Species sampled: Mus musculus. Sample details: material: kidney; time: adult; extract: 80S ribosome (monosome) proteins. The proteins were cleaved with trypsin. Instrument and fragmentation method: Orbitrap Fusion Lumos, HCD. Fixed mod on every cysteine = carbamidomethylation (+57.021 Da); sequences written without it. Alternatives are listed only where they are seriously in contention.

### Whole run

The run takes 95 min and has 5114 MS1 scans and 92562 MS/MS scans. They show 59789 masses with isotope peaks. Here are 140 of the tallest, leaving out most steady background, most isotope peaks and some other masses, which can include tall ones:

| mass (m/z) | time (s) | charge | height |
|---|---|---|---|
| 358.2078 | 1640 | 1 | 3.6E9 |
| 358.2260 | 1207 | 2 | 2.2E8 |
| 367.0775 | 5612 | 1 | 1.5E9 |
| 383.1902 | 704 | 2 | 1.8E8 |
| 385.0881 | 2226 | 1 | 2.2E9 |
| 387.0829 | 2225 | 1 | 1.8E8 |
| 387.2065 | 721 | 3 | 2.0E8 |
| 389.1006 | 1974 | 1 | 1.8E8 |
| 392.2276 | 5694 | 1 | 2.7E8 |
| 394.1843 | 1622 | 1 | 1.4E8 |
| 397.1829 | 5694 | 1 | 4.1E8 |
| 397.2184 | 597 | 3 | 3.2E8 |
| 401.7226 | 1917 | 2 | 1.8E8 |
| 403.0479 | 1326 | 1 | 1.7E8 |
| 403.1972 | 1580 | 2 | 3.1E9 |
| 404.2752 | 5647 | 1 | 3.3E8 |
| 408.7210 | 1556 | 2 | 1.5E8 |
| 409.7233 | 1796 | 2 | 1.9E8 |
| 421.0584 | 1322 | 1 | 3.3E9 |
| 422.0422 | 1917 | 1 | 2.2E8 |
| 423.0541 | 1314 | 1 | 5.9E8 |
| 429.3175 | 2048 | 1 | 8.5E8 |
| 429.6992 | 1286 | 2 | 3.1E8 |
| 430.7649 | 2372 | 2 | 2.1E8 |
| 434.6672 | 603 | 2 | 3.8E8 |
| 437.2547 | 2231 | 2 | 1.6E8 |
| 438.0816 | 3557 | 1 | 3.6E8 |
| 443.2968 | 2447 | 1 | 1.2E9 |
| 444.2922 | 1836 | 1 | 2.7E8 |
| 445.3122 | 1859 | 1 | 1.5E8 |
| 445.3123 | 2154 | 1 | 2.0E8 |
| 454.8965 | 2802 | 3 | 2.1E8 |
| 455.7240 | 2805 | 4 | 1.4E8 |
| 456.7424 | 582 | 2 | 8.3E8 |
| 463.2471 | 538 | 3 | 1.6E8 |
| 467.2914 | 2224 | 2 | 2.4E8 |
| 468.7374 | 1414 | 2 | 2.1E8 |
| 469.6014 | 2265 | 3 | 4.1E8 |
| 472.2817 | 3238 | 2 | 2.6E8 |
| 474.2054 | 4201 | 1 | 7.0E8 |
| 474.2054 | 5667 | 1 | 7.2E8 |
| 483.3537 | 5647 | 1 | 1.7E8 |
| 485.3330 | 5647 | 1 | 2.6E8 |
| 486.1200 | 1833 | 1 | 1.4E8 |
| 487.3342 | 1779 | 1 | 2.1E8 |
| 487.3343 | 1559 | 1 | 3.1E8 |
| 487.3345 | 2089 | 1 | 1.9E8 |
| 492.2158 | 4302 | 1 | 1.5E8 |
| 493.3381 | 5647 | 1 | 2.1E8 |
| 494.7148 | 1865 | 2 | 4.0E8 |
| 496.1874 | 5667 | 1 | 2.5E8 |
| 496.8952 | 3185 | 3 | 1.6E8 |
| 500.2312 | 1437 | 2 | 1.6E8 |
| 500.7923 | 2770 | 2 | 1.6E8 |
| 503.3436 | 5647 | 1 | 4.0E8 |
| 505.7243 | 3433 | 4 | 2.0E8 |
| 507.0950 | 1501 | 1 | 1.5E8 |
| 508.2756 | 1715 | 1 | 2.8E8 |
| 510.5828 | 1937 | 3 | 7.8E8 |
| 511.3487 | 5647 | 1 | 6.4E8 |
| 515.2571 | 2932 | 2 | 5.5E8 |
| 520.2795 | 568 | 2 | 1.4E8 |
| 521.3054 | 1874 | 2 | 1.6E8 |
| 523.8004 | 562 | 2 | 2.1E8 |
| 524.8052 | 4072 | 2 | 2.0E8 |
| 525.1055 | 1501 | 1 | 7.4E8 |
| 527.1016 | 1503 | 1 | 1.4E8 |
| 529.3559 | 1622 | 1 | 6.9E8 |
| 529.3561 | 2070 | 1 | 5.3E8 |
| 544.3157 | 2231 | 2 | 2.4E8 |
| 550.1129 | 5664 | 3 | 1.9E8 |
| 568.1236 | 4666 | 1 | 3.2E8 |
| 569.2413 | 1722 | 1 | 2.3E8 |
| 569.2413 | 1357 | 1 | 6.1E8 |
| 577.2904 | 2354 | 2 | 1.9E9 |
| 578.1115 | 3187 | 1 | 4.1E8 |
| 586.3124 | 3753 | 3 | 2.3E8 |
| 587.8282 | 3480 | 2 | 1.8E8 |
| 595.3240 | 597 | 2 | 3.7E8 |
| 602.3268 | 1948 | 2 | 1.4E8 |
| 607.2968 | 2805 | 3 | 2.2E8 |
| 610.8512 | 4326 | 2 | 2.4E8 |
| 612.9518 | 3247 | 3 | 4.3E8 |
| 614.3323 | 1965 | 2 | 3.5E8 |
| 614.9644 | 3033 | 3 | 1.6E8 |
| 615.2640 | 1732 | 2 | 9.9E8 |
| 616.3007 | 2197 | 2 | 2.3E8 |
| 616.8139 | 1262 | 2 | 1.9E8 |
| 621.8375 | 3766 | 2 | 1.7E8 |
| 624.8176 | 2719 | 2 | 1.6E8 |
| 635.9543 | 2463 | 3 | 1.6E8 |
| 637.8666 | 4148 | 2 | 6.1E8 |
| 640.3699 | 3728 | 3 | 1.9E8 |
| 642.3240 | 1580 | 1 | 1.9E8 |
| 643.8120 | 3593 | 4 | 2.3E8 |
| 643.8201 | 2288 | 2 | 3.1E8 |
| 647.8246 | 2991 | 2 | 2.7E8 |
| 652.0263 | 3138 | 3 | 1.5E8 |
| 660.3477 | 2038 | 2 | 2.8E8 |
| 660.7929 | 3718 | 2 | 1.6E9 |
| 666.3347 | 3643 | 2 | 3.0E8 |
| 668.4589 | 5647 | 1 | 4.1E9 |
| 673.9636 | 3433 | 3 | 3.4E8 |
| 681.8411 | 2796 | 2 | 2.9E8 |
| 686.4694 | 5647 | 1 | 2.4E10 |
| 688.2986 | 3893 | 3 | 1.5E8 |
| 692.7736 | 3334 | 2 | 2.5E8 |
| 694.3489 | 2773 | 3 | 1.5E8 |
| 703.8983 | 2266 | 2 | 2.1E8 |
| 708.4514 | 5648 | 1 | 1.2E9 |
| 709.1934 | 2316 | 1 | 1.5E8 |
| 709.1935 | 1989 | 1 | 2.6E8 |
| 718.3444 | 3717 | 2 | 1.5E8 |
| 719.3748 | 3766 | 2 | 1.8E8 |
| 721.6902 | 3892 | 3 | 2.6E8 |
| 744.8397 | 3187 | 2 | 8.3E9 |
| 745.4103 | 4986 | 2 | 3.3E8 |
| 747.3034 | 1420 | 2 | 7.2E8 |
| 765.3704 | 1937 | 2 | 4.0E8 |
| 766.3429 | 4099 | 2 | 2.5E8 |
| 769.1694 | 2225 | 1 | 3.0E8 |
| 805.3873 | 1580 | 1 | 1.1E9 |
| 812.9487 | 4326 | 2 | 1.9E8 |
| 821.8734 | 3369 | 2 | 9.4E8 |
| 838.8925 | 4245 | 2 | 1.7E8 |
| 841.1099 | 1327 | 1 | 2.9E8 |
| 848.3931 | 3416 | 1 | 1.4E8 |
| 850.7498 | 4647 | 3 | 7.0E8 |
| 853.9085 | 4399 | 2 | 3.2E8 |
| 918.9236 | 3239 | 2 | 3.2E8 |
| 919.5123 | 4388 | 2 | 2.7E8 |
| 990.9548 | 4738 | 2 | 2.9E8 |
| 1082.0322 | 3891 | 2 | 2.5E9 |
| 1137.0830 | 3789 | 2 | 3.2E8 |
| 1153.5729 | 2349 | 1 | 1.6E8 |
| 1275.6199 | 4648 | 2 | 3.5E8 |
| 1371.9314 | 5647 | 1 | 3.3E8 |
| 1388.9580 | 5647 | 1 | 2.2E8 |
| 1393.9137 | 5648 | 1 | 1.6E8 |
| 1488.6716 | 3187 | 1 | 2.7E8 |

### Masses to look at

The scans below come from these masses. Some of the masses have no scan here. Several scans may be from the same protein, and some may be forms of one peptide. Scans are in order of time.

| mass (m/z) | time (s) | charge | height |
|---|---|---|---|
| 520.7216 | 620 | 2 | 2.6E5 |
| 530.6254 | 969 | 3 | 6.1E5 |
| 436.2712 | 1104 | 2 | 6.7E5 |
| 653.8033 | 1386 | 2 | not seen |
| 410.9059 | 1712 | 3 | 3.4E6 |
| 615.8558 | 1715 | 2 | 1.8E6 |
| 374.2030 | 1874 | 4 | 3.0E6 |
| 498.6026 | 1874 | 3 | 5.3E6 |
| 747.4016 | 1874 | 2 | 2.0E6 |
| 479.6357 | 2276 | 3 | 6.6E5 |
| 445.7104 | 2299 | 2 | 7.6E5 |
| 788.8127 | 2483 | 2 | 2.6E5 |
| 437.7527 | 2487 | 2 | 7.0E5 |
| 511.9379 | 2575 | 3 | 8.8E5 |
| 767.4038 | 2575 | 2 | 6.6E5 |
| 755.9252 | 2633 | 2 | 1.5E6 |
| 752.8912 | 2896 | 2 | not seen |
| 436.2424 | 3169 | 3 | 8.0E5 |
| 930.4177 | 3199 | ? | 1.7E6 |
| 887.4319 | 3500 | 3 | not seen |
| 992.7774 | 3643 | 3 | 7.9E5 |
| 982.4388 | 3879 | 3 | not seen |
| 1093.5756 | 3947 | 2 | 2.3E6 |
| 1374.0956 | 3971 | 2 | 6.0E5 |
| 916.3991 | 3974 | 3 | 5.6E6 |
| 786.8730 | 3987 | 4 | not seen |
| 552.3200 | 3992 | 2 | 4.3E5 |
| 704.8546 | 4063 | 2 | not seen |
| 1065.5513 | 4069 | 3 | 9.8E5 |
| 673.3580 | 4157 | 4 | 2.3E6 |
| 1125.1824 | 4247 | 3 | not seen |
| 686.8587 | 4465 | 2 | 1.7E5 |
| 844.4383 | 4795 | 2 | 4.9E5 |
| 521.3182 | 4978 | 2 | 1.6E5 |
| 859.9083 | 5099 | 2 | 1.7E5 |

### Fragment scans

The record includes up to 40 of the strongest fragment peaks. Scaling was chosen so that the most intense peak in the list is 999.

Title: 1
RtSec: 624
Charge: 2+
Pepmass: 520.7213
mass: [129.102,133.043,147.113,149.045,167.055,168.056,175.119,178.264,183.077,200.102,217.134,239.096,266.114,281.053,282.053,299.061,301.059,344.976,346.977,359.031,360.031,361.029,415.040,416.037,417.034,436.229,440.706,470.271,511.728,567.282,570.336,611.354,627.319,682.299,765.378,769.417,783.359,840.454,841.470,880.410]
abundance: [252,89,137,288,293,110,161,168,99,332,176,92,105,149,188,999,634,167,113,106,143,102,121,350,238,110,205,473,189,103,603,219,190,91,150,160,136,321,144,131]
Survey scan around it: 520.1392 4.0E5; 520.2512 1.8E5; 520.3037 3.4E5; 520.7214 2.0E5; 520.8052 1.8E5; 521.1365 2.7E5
Hits:
1) CPTDYQEK (prob. 0.90)
Protein: G-protein coupled receptor-associated protein LMBRD2 (Lmbrd2, Q8C561)
Fragment matches:
| m/z | ion |
|---|---|
| 129.102 | y1-H2O |
| 440.706 | y7++ |
| 147.113 | y1 |
| 783.359 | y6 |
| 880.410 | y7 |
| 567.282 | y4 |
| 682.299 | y5 |
| 133.043 | a1 |

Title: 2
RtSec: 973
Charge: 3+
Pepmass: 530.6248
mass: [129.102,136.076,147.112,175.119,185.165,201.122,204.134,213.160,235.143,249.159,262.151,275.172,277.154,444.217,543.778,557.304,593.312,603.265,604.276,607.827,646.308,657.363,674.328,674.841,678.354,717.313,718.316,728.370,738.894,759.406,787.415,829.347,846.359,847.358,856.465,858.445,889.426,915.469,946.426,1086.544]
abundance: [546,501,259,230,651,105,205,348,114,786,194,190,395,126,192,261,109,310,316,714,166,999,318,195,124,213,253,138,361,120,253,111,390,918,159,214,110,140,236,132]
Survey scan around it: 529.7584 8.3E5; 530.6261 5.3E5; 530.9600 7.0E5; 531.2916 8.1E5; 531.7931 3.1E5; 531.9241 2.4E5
Hits:
1) IYVTGSLSHSAQAKK (prob. 0.90)
Protein: Vitronectin (Vtn, P29788)
Fragment matches:
| m/z | ion |
|---|---|
| 657.363 | y13++ |
| 249.159 | a2 |
| 607.827 | y12++ |
| 129.102 | y1-H2O |
| 136.076 | Y immonium |
| 277.154 | b2 |
| 738.894 | y14++ |
| 557.304 | y11++ |
| 147.112 | y1 |
| 856.465 | y8 |
Probably co-isolated: RATDVMIAGK/2 at m/z 531.29, with y2 204.134, y3 275.172, b4 444.217, b6 674.328, b7 787.415, b8 858.445, b9 915.469

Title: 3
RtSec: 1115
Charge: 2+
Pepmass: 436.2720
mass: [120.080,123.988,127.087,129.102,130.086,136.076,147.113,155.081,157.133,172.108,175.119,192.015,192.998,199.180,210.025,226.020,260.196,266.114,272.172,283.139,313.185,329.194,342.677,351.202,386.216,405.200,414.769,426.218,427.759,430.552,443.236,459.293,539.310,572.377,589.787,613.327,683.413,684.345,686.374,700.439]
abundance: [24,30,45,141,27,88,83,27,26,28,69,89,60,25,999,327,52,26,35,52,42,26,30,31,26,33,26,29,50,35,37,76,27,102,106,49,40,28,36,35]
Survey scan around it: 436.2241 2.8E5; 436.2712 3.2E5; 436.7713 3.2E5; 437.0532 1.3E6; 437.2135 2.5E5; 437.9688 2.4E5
Hits:
1) (+43.01)-KQLAQIK (prob. 0.55)
2) K(+43.01)QLAQIK (prob. 0.35)
These differ only in where the modification sits.
Protein: Transitional endoplasmic reticulum ATPase (Vcp, Q01853)
Fragment matches for the leading candidate:
| m/z | ion |
|---|---|
| 129.102 | y1-H2O |
| 572.377 | y5 |
| 147.113 | y1 |
| 459.293 | y4 |
| 260.196 | y2 |
| 283.139 | b2-NH3 |
| 427.759 | p-NH3++ |
| 683.413 | y6-NH3 |
| 272.172 | a2 |
| 700.439 | y6 |
| 172.108 | b1 |
| 130.086 | y1-NH3 |

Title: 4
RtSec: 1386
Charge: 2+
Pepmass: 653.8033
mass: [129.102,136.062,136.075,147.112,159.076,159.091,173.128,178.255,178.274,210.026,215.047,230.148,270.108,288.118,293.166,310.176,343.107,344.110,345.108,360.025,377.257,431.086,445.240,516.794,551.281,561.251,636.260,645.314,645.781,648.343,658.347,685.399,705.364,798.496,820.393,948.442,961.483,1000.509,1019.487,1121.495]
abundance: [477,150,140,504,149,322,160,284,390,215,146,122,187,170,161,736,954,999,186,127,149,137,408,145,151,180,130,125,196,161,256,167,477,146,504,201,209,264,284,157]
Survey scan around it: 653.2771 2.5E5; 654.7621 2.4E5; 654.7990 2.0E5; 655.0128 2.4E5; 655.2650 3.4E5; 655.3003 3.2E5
Hits:
1) ASEAQDGPQTFR (prob. 0.99)
Protein: Vacuolar ATPase assembly protein VMA22 (Vma22, Q8VE99)
Fragment matches:
| m/z | ion |
|---|---|
| 820.393 | y7 |
| 705.364 | y6 |
| 1019.487 | y9 |
| 948.442 | y8 |
| 270.108 | b3-H2O |
| 288.118 | b3 |
| 648.343 | y5 |
| 159.076 | b2 |

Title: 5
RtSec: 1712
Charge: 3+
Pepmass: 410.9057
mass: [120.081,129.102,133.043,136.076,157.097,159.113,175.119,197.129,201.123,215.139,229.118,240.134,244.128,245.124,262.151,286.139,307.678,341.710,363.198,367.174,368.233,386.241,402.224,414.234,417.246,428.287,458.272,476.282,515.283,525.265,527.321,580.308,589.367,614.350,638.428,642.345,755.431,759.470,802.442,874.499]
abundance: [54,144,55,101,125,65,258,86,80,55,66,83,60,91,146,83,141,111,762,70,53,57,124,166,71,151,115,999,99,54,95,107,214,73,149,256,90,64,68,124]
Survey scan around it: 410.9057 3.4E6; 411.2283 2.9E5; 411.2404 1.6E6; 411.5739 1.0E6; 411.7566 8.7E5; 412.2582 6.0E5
Hits:
1) VEKDGLILTSR (prob. 0.99)
Protein: Parkinson disease protein 7 homolog (Park7, Q99LX0)
Fragment matches:
| m/z | ion |
|---|---|
| 476.282 | y4 |
| 363.198 | y3 |
| 175.119 | y1 |
| 642.345 | b6 |
| 589.367 | y5 |
| 414.234 | int(KDGL) |
| 262.151 | y2 |
| 874.499 | y8 |
| 458.272 | y4-H2O |
| 245.124 | y2-NH3 |
| 755.431 | b7 |
| 197.129 | int(LT-H2O) |
| 286.139 | int(DGL) |
| 201.123 | a2 |
| 614.350 | a6 |
| 229.118 | b2 |
| 759.470 | y7 |
| 244.128 | int(KD) |
| 215.139 | int(LT) |

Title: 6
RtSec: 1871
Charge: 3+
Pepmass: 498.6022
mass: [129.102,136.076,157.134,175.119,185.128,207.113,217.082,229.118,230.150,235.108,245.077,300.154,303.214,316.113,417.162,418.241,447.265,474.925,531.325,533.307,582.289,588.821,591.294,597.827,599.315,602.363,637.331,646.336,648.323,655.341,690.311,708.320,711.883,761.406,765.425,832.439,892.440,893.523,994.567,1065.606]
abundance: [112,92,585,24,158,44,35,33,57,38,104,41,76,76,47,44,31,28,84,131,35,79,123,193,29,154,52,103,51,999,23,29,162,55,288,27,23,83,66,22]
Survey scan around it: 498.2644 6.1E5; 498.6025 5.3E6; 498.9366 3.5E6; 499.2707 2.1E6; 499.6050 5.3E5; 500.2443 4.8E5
Hits:
1) ALDEATKYALDRK (prob. 0.99)
Protein: Medium-chain specific acyl-CoA dehydrogenase, mitochondrial (Acadm, P45952)
Fragment matches:
| m/z | ion |
|---|---|
| 655.341 | y11++ |
| 157.134 | a2 |
| 765.425 | y6 |
| 597.827 | y10++ |
| 711.883 | y12++ |
| 185.128 | b2 |
| 602.363 | y5 |
| 533.307 | y9++ |
| 129.102 | y1-H2O |
| 245.077 | int(DE) |
| 646.336 | y11-H2O++ |
| 136.076 | Y immonium |
| 531.325 | y4 |
| 893.523 | y7 |
| 588.821 | y10-H2O++ |
| 316.113 | int(DEA) |
| 303.214 | y2 |
| 994.567 | y8 |
| 230.150 | int(TK) |
| 417.162 | int(DEAT) |
| 418.241 | y3 |
| 207.113 | int(YA-CO) |
| 300.154 | b3 |
| 235.108 | int(YA) |
| 217.082 | int(DE-CO) |
| 229.118 | int(LD) |
| 447.265 | y7++ |
| 474.925 | y12+++ |
| 892.440 | b8 |
| 1065.606 | y9 |

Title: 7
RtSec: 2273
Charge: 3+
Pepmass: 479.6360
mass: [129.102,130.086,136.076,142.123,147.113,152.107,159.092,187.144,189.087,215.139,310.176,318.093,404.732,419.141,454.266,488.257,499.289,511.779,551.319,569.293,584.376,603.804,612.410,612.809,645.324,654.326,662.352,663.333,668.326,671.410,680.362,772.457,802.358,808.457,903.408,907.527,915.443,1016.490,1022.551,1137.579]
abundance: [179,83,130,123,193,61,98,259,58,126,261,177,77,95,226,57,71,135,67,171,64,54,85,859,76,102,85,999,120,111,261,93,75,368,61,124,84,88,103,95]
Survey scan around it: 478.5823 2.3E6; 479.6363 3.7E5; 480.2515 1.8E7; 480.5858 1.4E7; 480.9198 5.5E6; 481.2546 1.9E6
Hits:
1) RKADGALLPIGVVK (prob. 0.60)
Protein: Intercellular adhesion molecule 1 (Icam1, P13597), if the peptide is right
Fragment matches:
| m/z | ion |
|---|---|
| 808.457 | b8-NH3 |
| 147.113 | y1 |
| 129.102 | y1-H2O |
| 612.410 | y6 |
| 130.086 | y1-NH3 |
| 404.732 | b8-NH3++ |

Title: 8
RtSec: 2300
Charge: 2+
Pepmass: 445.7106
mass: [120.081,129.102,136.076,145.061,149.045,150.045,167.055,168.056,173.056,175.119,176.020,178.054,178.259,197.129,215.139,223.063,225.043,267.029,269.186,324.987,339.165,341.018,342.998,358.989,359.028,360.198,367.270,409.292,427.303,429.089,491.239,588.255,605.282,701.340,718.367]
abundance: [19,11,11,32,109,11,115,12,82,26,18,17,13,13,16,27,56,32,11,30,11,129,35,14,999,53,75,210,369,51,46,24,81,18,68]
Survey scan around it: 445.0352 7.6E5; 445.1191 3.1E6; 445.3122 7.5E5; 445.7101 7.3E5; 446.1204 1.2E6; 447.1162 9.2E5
Hits:
1) (+43.01)-ELNMGQR (prob. 0.90)
Protein: Medium-chain specific acyl-CoA dehydrogenase, mitochondrial (Acadm, P45952)
Fragment matches:
| m/z | ion |
|---|---|
| 173.056 | b1 |
| 605.282 | y5 |
| 718.367 | y6 |
| 360.198 | y3 |
| 491.239 | y4 |
| 145.061 | a1 |
| 175.119 | y1 |
| 701.340 | y6-NH3 |

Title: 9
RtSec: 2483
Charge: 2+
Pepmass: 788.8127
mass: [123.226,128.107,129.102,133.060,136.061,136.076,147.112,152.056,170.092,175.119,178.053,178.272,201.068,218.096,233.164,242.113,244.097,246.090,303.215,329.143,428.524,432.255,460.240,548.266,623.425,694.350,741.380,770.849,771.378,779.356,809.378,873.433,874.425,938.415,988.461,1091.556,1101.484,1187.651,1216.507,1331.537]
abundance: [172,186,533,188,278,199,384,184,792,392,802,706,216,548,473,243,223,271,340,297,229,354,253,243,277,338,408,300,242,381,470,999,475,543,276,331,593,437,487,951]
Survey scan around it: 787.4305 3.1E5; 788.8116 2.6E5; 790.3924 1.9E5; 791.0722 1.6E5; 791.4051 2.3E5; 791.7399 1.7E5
Hits:
1) NMDDYEDFDEKR (prob. 0.99)
Protein: G-protein coupled receptor-associated protein LMBRD2 (Lmbrd2, Q8C561)
Fragment matches:
| m/z | ion |
|---|---|
| 1331.537 | y10 |
| 1101.484 | y8 |
| 218.096 | a2 |
| 938.415 | y7 |
| 1216.507 | y9 |
| 809.378 | y6 |
| 175.119 | y1 |
| 432.255 | y3 |
| 303.215 | y2 |
| 694.350 | y5 |
| 246.090 | b2 |
| 136.076 | Y immonium |

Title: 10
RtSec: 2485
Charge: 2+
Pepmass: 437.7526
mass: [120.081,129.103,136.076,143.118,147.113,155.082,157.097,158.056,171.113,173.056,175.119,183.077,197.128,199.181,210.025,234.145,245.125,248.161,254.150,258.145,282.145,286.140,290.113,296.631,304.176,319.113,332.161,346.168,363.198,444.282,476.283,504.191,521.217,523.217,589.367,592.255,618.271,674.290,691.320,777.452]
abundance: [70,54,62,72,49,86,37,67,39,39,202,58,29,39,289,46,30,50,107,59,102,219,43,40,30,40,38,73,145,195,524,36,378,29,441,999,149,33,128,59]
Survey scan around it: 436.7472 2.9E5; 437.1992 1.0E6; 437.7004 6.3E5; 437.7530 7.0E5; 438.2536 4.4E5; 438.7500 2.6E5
Compared with scan 5, this peptide measures about 356.20 Da lighter. Shared peaks include that scan's y1, y3, y4 and y5. Moved by the same mass: that scan's b6 to 286.140 (b3 here).
Hits:
1) DGLILTSR (prob. 0.99)
Protein: Parkinson disease protein 7 homolog (Park7, Q99LX0)
Fragment matches:
| m/z | ion |
|---|---|
| 476.283 | y4 |
| 589.367 | y5 |
| 286.140 | b3 |
| 175.119 | y1 |
| 363.198 | y3 |
| 258.145 | a3 |
| 173.056 | b2 |
| 245.125 | y2-NH3 |

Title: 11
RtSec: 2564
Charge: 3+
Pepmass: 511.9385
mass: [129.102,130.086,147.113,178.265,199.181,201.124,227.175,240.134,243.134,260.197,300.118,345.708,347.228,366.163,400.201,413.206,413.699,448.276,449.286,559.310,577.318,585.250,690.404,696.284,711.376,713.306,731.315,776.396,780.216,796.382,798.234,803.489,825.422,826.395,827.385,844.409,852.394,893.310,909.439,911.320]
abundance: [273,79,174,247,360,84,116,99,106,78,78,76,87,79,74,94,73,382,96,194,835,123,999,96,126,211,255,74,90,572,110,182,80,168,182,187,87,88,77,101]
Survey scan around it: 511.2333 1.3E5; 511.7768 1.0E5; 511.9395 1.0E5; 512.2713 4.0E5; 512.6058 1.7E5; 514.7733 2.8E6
Hits:
1) QKTEDELLETSLK (prob. 0.99)
Protein: Carboxylesterase 1D (Ces1d, Q8VCT4)
Fragment matches:
| m/z | ion |
|---|---|
| 690.404 | y6 |
| 577.318 | y5 |
| 448.276 | y4 |
| 199.181 | int(LL-CO) |
| 129.102 | y1-H2O |
| 731.315 | b6 |
| 713.306 | b6-H2O |
| 559.310 | y5-H2O |
| 844.409 | b7 |
| 803.489 | y7 |
| 827.385 | b7-NH3 |
| 147.113 | y1 |
| 826.395 | b7-H2O |
| 585.250 | b5-NH3 |
| 227.175 | int(LL) |
| 243.134 | int(EL) |
| 240.134 | b2-NH3 |
| 347.228 | y3 |
| 201.124 | int(SL) |
| 130.086 | y1-NH3 |
| 366.163 | b6++ |
| 260.197 | y2 |
| 345.708 | y6++ |
| 413.699 | b7-H2O++ |

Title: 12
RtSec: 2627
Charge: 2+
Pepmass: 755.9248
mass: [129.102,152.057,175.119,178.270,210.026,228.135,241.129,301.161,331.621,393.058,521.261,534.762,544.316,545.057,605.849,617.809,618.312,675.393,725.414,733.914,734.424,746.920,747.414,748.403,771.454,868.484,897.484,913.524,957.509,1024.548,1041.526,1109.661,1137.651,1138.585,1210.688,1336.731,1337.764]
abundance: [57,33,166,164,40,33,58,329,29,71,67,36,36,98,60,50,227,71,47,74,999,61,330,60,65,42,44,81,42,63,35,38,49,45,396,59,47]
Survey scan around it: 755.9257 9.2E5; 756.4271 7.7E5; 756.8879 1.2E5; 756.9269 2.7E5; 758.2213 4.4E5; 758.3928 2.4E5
Hits:
1) (+43.01)-TRPTVAAGAVGLAQR (prob. 0.80)
Protein: Medium-chain specific acyl-CoA dehydrogenase, mitochondrial (Acadm, P45952), if the peptide is right
Fragment matches:
| m/z | ion |
|---|---|
| 1210.688 | y13 |
| 747.414 | p-NH3++ |
| 301.161 | b2 |
| 175.119 | y1 |
| 913.524 | y10 |
| 675.393 | y14-NH3++ |
| 771.454 | y8 |
| 1024.548 | b11 |
| 746.920 | p-H2O++ |
| 605.849 | y13++ |
| 1336.731 | b14 |
| 1137.651 | b12 |
| 544.316 | y5 |
| 228.135 | int(GAV) |

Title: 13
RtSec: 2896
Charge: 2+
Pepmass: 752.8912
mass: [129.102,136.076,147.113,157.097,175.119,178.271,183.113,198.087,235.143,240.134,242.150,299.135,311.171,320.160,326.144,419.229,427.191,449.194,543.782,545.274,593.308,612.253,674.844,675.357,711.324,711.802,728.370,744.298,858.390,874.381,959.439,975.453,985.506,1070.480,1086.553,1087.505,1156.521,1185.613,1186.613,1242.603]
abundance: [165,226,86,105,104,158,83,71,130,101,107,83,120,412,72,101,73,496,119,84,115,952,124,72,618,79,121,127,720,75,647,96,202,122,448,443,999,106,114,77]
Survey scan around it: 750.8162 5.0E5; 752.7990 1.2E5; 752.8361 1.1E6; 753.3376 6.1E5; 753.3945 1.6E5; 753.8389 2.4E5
Hits:
1) (+43.01)-IYVTGSLSHSAQAK (prob. 0.35)
Protein: Vitronectin (Vtn, P29788), if the peptide is right
Fragment matches:
| m/z | ion |
|---|---|
| 1086.553 | y11 |
| 320.160 | b2 |
| 136.076 | Y immonium |
| 985.506 | y10 |
| 129.102 | a1 |
| 674.844 | y13++ |
| 728.370 | y7 |
| 543.782 | y11++ |
| 593.308 | y12++ |
| 1186.613 | y12 iso1 |
| 1185.613 | y12 |
| 157.097 | b1 |
| 419.229 | b3 |
| 147.113 | y1 |

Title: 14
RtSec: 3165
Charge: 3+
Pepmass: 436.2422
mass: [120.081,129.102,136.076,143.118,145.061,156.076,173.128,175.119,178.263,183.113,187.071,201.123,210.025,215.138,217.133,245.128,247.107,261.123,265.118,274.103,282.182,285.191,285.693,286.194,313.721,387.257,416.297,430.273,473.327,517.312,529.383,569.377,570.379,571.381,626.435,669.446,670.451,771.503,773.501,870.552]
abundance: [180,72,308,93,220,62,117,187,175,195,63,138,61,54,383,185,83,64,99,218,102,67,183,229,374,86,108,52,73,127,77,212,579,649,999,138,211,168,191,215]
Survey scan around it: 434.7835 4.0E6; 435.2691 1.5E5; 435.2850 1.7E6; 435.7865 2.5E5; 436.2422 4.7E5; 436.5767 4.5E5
Hits:
1) SGEYPFPLIKR (prob. 0.99)
Protein: Medium-chain specific acyl-CoA dehydrogenase, mitochondrial (Acadm, P45952)
Fragment matches:
| m/z | ion |
|---|---|
| 626.435 | y5 |
| 217.133 | int(PF-CO) |
| 313.721 | y5++ |
| 136.076 | Y immonium |
| 145.061 | b2 |
| 274.103 | b3 |
| 870.552 | y7 |
| 773.501 | y6 |
| 175.119 | y1 |
| 245.128 | int(PF) |
| 120.081 | F immonium |
| 517.312 | y8++ |
| 416.297 | y3 |
| 387.257 | y6++ |
| 529.383 | y4 |
| 261.123 | int(YP) |
| 187.071 | int(GE) |

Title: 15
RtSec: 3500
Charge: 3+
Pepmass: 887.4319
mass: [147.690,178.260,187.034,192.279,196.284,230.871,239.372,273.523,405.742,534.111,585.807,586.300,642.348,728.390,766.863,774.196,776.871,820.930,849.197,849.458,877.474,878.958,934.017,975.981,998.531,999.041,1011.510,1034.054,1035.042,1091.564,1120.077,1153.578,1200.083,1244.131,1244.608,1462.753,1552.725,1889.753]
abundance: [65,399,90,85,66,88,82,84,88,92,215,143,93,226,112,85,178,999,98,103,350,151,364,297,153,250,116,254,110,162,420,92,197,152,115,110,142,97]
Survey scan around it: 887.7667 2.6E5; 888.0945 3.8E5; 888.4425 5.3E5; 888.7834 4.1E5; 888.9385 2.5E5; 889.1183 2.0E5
Hits:
1) SSSCGDAELLGQATLPVGSPSRPMSR (prob. 0.90)
Protein: Phospholipid transfer protein C2CD2L (C2cd2l, Q80X80)
Fragment matches:
| m/z | ion |
|---|---|
| 820.930 | y16++ |
| 1120.077 | y22++ |
| 934.017 | y18++ |
| 877.474 | y17++ |
| 1034.054 | y20++ |
| 999.041 | y19++ iso1 |
| 728.390 | y14++ |
| 585.807 | y11++ |
| 1091.564 | y21++ |
| 998.531 | y19++ |
| 642.348 | y12++ |
| 1153.578 | y11-NH3 |

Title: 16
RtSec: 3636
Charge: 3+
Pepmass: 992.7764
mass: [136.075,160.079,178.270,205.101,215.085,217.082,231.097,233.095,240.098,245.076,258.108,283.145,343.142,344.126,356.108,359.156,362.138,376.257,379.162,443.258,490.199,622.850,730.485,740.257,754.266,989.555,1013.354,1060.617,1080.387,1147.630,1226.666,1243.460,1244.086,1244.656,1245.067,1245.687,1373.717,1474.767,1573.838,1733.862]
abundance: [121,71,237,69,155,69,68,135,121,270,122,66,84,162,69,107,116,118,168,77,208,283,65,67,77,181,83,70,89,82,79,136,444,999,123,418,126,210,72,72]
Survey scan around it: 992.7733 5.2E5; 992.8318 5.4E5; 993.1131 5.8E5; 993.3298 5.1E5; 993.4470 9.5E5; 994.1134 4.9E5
Hits:
1) MTEQPMMCAYCVTEPSAGSDVAAIKTK (prob. 0.99)
Protein: Medium-chain specific acyl-CoA dehydrogenase, mitochondrial (Acadm, P45952)
Fragment matches:
| m/z | ion |
|---|---|
| 1244.086 | y23++ |
| 622.850 | y13++ |
| 1474.767 | y15 |
| 490.199 | b4 |
| 989.555 | y10 |
| 344.126 | b3-H2O |
| 215.085 | b2-H2O |
| 1243.460 | b10 |
| 233.095 | b2 |
| 1373.717 | y14 |
| 258.108 | int(EQ) |
| 240.098 | int(EQ-H2O) |
| 136.075 | Y immonium |
| 376.257 | y3 |
| 362.138 | b3 |
| 359.156 | int(TEQ) |
| 1080.387 | b9 |
| 1147.630 | y12 |
| 1226.666 | y13-H2O |
| 754.266 | int(PMMCAY) |
| 1573.838 | y16 |
| 1733.862 | y17 |
| 1060.617 | y11 |
| 205.101 | a2 |
| 231.097 | int(TE) |
| 730.485 | y7 |

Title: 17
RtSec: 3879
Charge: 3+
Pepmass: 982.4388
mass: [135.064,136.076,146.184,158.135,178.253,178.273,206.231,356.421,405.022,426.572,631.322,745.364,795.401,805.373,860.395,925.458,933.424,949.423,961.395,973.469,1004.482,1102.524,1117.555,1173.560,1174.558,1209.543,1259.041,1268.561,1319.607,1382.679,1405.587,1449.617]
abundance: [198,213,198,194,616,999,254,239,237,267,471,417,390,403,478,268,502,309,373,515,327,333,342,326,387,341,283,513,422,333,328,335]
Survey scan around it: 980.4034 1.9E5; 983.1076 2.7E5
Hits:
1) ASHLGSELGGTEELCCAAELDNPMQQK (prob. 0.90)
Protein: Phospholipid transfer protein C2CD2L (C2cd2l, Q80X80)
Fragment matches:
| m/z | ion |
|---|---|
| 973.469 | y8 |
| 1268.561 | b13 |
| 860.395 | y7 |
| 631.322 | y5 |
| 745.364 | y6 |
| 795.401 | b8 |
| 1174.558 | y10 iso1 |
| 1102.524 | y9 |
| 1173.560 | y10 |

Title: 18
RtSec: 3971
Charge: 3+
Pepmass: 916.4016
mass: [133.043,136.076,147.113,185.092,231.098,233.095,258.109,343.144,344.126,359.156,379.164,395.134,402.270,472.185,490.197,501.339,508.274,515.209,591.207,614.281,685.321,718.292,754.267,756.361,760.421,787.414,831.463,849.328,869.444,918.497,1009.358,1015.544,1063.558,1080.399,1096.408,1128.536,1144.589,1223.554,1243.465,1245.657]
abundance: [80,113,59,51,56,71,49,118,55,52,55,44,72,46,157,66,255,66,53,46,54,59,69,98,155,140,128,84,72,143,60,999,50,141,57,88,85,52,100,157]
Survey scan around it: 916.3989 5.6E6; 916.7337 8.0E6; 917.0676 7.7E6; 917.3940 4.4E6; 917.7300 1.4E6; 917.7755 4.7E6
Against scan 16, this peptide measures about 229.12 Da lighter. The peaks in common include that scan's b2, b4, b9 and b10. Moved by the same mass: scan 16's y10 to 760.421 (y8 here), y12 to 918.497 (y10 here), y14 to 1144.589 (y12 here).
Hits:
1) MTEQPMMCAYCVTEPSAGSDVAAIK (prob. 0.99)
Protein: Medium-chain specific acyl-CoA dehydrogenase, mitochondrial (Acadm, P45952)
Fragment matches:
| m/z | ion |
|---|---|
| 1015.544 | y11 |
| 508.274 | y11++ |
| 490.197 | b4 |
| 760.421 | y8 |
| 918.497 | y10 |
| 1080.399 | b9 |
| 831.463 | y9 |
| 136.076 | Y immonium |
| 1243.465 | b10 |
| 1144.589 | y12 |
| 849.328 | b7 |
| 133.043 | C(cam) immonium |
| 402.270 | y4 |
| 233.095 | b2 |
| 515.209 | int(PSAGSD) |
| 501.339 | y5 |
| 1009.358 | b8 |
| 718.292 | b6 |
| 147.113 | y1 |
| 231.098 | int(TE) |
| 344.126 | b3-H2O |
| 591.207 | int(PMMCA) |
| 359.156 | int(TEQ) |
| 185.092 | int(PS) |
| 258.109 | int(EQ) |
| 472.185 | b4-H2O |

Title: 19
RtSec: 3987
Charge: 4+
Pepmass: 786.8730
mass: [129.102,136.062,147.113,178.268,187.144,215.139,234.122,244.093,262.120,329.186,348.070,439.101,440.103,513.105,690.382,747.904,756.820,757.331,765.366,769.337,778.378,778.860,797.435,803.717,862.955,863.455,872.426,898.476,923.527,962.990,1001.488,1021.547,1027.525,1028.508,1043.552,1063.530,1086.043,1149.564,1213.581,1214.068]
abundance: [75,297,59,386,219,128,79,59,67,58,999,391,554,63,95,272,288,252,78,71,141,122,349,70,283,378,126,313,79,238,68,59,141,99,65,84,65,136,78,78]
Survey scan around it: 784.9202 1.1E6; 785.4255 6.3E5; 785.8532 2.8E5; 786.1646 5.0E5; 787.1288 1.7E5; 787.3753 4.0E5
Hits:
1) TLNFNEEGDAEEAMVDNWRPAQPLKNR (prob. 0.90)
Protein: Carbonic anhydrase 2 (Ca2, P00920)
Fragment matches:
| m/z | ion |
|---|---|
| 863.455 | y14++ iso1 |
| 797.435 | y13++ |
| 898.476 | y15++ |
| 862.955 | y14++ |
| 747.904 | y12++ |
| 962.990 | y16++ |
| 187.144 | a2 |
| 1027.525 | y17++ |
| 215.139 | b2 |
| 690.382 | y11++ |
| 923.527 | y8 |
| 1213.581 | y21++ |
| 244.093 | int(GDA) |
| 329.186 | b3 |

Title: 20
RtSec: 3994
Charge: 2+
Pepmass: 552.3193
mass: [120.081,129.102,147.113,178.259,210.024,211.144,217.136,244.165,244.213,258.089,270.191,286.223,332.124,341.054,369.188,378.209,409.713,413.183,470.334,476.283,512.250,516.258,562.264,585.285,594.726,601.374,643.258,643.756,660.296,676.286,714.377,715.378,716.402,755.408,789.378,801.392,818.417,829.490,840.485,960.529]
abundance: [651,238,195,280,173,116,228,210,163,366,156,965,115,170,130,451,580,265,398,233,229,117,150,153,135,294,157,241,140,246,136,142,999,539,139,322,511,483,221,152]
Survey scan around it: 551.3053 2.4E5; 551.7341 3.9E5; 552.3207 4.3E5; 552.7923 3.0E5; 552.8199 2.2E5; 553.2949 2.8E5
Hits: no confident match

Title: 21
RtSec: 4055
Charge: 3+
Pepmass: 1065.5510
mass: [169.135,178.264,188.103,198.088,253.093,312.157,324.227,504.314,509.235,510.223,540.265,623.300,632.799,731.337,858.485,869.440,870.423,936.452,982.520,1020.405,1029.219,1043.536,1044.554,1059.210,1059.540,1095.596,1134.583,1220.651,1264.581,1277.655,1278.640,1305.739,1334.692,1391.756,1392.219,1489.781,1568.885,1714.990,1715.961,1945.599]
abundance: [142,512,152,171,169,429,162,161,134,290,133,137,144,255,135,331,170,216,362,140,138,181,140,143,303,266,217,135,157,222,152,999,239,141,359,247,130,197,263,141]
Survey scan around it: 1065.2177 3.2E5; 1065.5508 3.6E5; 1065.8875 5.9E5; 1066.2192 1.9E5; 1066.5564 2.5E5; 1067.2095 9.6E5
Hits:
1) QSPVDIDTATAQHDPALQ(+0.98)PLLISYDKAASK (prob. 0.60)
2) QSPVDIDTATAQHDPALQPLLISYDKAASK picked at isotope +1 (prob. 0.25)
The 1 Da shift has two readings: isotope or deamidation.
Protein: Carbonic anhydrase 2 (Ca2, P00920)
Fragment matches for the leading candidate:
| m/z | ion |
|---|---|
| 1305.739 | y12 |
| 312.157 | int(PVD) |
| 982.520 | y9 |
| 1392.219 | y26++ |
| 869.440 | y8 |
| 1059.540 | p-H2O+++ |
| 510.223 | b5-NH3 |
| 1095.596 | y10 |
| 1715.961 | y16 |
| 731.337 | b14-H2O++ |
| 1334.692 | y25++ |
| 1134.583 | y21++ |
| 936.452 | b18-H2O++ |
| 198.088 | b2-H2O |
| 253.093 | int(HD) |
| 324.227 | int(PLL) |
| 504.314 | y5 |
| 188.103 | a2 |
| 623.300 | b6-NH3 |
| 858.485 | y16++ |
| 1220.651 | y23++ |
| 509.235 | b5-H2O |
| 540.265 | int(PVDID) |

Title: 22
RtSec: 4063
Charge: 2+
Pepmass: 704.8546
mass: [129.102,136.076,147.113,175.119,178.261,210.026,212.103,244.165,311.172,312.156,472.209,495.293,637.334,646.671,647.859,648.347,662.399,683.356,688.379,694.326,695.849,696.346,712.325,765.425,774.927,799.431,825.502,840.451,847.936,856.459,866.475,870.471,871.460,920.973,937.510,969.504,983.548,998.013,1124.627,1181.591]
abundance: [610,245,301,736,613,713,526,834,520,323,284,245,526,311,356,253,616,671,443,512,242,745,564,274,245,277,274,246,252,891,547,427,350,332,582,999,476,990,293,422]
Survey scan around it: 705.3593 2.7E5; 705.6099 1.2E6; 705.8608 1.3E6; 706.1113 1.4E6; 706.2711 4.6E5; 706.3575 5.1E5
Hits:
1) (+43.01)-ALDEATKYALDR (prob. 0.75)
Protein: Medium-chain specific acyl-CoA dehydrogenase, mitochondrial (Acadm, P45952), if the peptide is right
Fragment matches:
| m/z | ion |
|---|---|
| 696.346 | p-NH3++ |
| 175.119 | y1 |
| 937.510 | y8 |
| 866.475 | y7 |
| 637.334 | y5 |
| 1181.591 | y10 |
| 472.209 | b4 |
| 765.425 | y6 |
| 136.076 | Y immonium |
| 695.849 | p-H2O++ |

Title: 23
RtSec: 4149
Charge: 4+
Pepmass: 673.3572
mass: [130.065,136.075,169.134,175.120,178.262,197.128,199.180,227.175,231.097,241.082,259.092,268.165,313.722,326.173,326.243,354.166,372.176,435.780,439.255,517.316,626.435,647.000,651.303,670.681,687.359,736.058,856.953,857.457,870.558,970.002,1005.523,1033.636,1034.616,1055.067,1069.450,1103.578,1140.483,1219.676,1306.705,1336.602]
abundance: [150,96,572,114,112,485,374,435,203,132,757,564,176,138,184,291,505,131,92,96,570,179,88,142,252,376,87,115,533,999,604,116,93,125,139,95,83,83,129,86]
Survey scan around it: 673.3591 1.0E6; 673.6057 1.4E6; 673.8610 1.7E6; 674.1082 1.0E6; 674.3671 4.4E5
Compared with scan 14, this peptide measures about 1383.69 Da heavier. The peaks in common include scan 14's y1, y5, y5++, y7 and y8++.
Hits:
1) EEIIPVAPEYDKSGEYPFPLIKR (prob. 0.99)
Protein: Medium-chain specific acyl-CoA dehydrogenase, mitochondrial (Acadm, P45952)
Fragment matches:
| m/z | ion |
|---|---|
| 970.002 | y16++ |
| 259.092 | b2 |
| 1005.523 | y17++ |
| 169.134 | int(PV-CO) |
| 626.435 | y5 |
| 268.165 | int(PVA) |
| 870.558 | y7 |
| 372.176 | b3 |
| 197.128 | int(PV) |
| 227.175 | int(II) |
| 736.058 | y19+++ |
| 199.180 | int(II-CO) |
| 354.166 | b3-H2O |
| 231.097 | a2 |
| 647.000 | y16+++ |
| 313.722 | y5++ |
| 670.681 | y17+++ |
| 241.082 | b2-H2O |
| 435.780 | y7++ |
| 1306.705 | y11 |
| 1055.067 | y18++ |
| 1033.636 | y8 |
| 857.457 | y14++ iso1 |
| 175.120 | y1 |
| 517.316 | y8++ |
| 136.075 | Y immonium |
| 1103.578 | y19++ |
| 856.953 | y14++ |
| 1219.676 | y10 |

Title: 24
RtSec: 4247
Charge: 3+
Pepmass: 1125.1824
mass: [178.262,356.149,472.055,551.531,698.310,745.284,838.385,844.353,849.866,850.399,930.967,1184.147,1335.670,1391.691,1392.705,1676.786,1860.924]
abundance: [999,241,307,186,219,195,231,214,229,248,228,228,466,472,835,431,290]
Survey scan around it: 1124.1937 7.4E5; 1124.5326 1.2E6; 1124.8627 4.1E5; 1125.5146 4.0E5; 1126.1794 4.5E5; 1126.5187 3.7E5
Hits: unassigned

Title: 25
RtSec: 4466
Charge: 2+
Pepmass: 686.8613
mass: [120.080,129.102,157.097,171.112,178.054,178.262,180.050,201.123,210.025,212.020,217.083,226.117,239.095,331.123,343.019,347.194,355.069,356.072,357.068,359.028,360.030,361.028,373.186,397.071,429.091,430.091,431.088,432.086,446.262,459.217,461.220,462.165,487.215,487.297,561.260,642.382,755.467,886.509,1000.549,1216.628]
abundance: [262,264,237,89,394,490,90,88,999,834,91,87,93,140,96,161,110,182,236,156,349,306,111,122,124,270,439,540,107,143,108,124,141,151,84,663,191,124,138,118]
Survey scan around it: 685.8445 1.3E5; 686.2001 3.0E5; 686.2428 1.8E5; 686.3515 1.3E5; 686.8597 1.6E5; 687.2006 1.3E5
Hits:
1) (+43.01)-ISENMIPVVAEK (prob. 0.90)
Protein: Carboxylesterase 1D (Ces1d, Q8VCT4)
Fragment matches:
| m/z | ion |
|---|---|
| 642.382 | y6 |
| 129.102 | a1 |
| 157.097 | b1 |
| 755.467 | y7 |
| 347.194 | y3 |
| 459.217 | a4 |
| 487.215 | b4 |
| 331.123 | int(SEN) |
| 1000.549 | y9 |
| 886.509 | y8 |
| 462.165 | int(SENM) |
| 1216.628 | y11 |
| 446.262 | y4 |
| 226.117 | b2-H2O |

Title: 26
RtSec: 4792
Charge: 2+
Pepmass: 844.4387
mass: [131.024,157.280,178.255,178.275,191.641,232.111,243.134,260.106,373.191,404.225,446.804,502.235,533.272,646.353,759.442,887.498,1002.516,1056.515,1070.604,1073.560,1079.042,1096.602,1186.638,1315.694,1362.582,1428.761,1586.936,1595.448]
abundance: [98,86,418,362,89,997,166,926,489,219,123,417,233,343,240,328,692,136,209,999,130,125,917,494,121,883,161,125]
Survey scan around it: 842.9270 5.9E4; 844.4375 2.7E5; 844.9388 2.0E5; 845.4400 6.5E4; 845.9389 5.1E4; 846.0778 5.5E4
Hits:
1) CVLELADQILETQR (prob. 0.99)
Protein: Intercellular adhesion molecule 1 (Icam1, P13597)
Fragment matches:
| m/z | ion |
|---|---|
| 1073.560 | y9 |
| 232.111 | a2 |
| 260.106 | b2 |
| 1186.638 | y10 |
| 1428.761 | y12 |
| 1002.516 | y8 |
| 1315.694 | y11 |
| 373.191 | b3 |
| 502.235 | b4 |
| 646.353 | y5 |
| 887.498 | y7 |
| 759.442 | y6 |
| 533.272 | y4 |
| 404.225 | y3 |
| 243.134 | int(LE) |
| 1056.515 | y9-NH3 |

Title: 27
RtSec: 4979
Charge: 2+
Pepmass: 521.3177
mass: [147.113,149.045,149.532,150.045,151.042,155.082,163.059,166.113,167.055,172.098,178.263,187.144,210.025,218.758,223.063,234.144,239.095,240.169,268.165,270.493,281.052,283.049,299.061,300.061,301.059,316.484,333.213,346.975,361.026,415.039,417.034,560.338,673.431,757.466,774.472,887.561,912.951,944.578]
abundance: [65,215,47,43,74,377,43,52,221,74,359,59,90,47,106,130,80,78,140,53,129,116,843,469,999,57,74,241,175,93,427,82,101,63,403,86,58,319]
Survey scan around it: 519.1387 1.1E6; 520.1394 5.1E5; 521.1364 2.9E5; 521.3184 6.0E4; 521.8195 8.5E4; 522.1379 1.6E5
Hits: not identified

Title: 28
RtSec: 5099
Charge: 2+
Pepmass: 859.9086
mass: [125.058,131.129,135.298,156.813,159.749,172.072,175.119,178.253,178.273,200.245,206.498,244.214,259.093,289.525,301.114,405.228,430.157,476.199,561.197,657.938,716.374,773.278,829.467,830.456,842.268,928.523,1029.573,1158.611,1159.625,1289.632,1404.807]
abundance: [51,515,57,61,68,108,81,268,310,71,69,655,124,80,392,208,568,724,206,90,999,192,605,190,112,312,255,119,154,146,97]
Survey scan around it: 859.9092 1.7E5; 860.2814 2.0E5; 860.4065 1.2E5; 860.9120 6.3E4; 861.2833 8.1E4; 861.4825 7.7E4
Hits:
1) (+43.01)-GAEEMETVIPVDVMR (prob. 0.90)
Protein: Parkinson disease protein 7 homolog (Park7, Q99LX0)
Fragment matches:
| m/z | ion |
|---|---|
| 716.374 | y6 |
| 829.467 | y7 |
| 430.157 | b4 |
| 301.114 | b3 |
| 928.523 | y8 |
| 1029.573 | y9 |
| 405.228 | y3 |
| 561.197 | b5 |
| 773.278 | b7-H2O |
| 259.093 | int(EE) |
| 1158.611 | y10 |
| 172.072 | b2 |
| 175.119 | y1 |

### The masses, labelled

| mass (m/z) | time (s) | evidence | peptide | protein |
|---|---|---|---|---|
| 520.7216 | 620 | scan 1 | CPTDYQEK | Lmbrd2 |
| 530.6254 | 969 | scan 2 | IYVTGSLSHSAQAKK | Vtn |
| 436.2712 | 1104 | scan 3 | (+43.01)-KQLAQIK (site uncertain) | Vcp |
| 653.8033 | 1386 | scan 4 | ASEAQDGPQTFR | Vma22 |
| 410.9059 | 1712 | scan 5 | VEKDGLILTSR | Park7 |
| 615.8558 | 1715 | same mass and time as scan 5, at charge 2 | VEKDGLILTSR | Park7 |
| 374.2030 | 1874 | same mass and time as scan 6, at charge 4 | ALDEATKYALDRK | Acadm |
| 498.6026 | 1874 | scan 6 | ALDEATKYALDRK | Acadm |
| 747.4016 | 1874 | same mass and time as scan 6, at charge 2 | ALDEATKYALDRK | Acadm |
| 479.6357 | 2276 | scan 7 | RKADGALLPIGVVK (uncertain) | Icam1, if the peptide is right |
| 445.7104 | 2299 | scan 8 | (+43.01)-ELNMGQR | Acadm |
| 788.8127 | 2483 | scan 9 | NMDDYEDFDEKR | Lmbrd2 |
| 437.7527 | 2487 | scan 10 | DGLILTSR | Park7 |
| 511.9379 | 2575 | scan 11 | QKTEDELLETSLK | Ces1d |
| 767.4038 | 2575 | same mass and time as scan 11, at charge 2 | QKTEDELLETSLK | Ces1d |
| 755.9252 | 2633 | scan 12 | (+43.01)-TRPTVAAGAVGLAQR (uncertain) | Acadm, if the peptide is right |
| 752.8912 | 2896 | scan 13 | (+43.01)-IYVTGSLSHSAQAK (only a guess) | Vtn, if the peptide is right |
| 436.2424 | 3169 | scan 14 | SGEYPFPLIKR | Acadm |
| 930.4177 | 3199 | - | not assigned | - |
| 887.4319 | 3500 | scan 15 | SSSCGDAELLGQATLPVGSPSRPMSR | C2cd2l |
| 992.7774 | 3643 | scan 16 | MTEQPMMCAYCVTEPSAGSDVAAIKTK | Acadm |
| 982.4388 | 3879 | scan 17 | ASHLGSELGGTEELCCAAELDNPMQQK | C2cd2l |
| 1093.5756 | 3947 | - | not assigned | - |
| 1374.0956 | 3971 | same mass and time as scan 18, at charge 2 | MTEQPMMCAYCVTEPSAGSDVAAIK | Acadm |
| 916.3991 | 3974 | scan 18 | MTEQPMMCAYCVTEPSAGSDVAAIK | Acadm |
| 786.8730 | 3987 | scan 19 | TLNFNEEGDAEEAMVDNWRPAQPLKNR | Ca2 |
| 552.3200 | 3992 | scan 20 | not assigned | - |
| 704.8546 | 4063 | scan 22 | (+43.01)-ALDEATKYALDR (uncertain) | Acadm, if the peptide is right |
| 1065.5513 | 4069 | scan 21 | QSPVDIDTATAQHDPALQ(+0.98)PLLISYDKAASK (uncertain) | Ca2 |
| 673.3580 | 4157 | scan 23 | EEIIPVAPEYDKSGEYPFPLIKR | Acadm |
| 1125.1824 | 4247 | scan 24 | not assigned | - |
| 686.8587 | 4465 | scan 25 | (+43.01)-ISENMIPVVAEK | Ces1d |
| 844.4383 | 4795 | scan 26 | CVLELADQILETQR | Icam1 |
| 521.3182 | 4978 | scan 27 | not assigned | - |
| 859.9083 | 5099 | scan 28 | (+43.01)-GAEEMETVIPVDVMR | Park7 |

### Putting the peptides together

- Scans 1 and 9: 2 peptides of G-protein coupled receptor-associated protein LMBRD2 (Lmbrd2, Q8C561). These scans cover residues 275-282 and 286-297 of its 694 residues.
- Scans 5, 10 and 28: 3 peptides of Parkinson disease protein 7 homolog (Park7, Q99LX0). These scans cover residues 13-27 and 146-156 of its 189 residues.
- Scans 6, 8, 14, 16, 18 and 23: 6 peptides of Medium-chain specific acyl-CoA dehydrogenase, mitochondrial (Acadm, P45952). These scans cover residues 58-80, 149-175, 237-243 and 295-307 of its 421 residues. Scans 12 and 22 may belong here too.
- Scans 11 and 25: 2 peptides of Carboxylesterase 1D (Ces1d, Q8VCT4). These scans cover residues 287-299 and 389-400 of its 565 residues.
- Scans 15 and 17: 2 peptides of Phospholipid transfer protein C2CD2L (C2cd2l, Q80X80). These scans cover residues 295-321 and 356-381 of its 706 residues.
- Scans 19 and 21: 2 peptides of Carbonic anhydrase 2 (Ca2, P00920). These scans cover residues 28-57 and 227-253 of its 260 residues.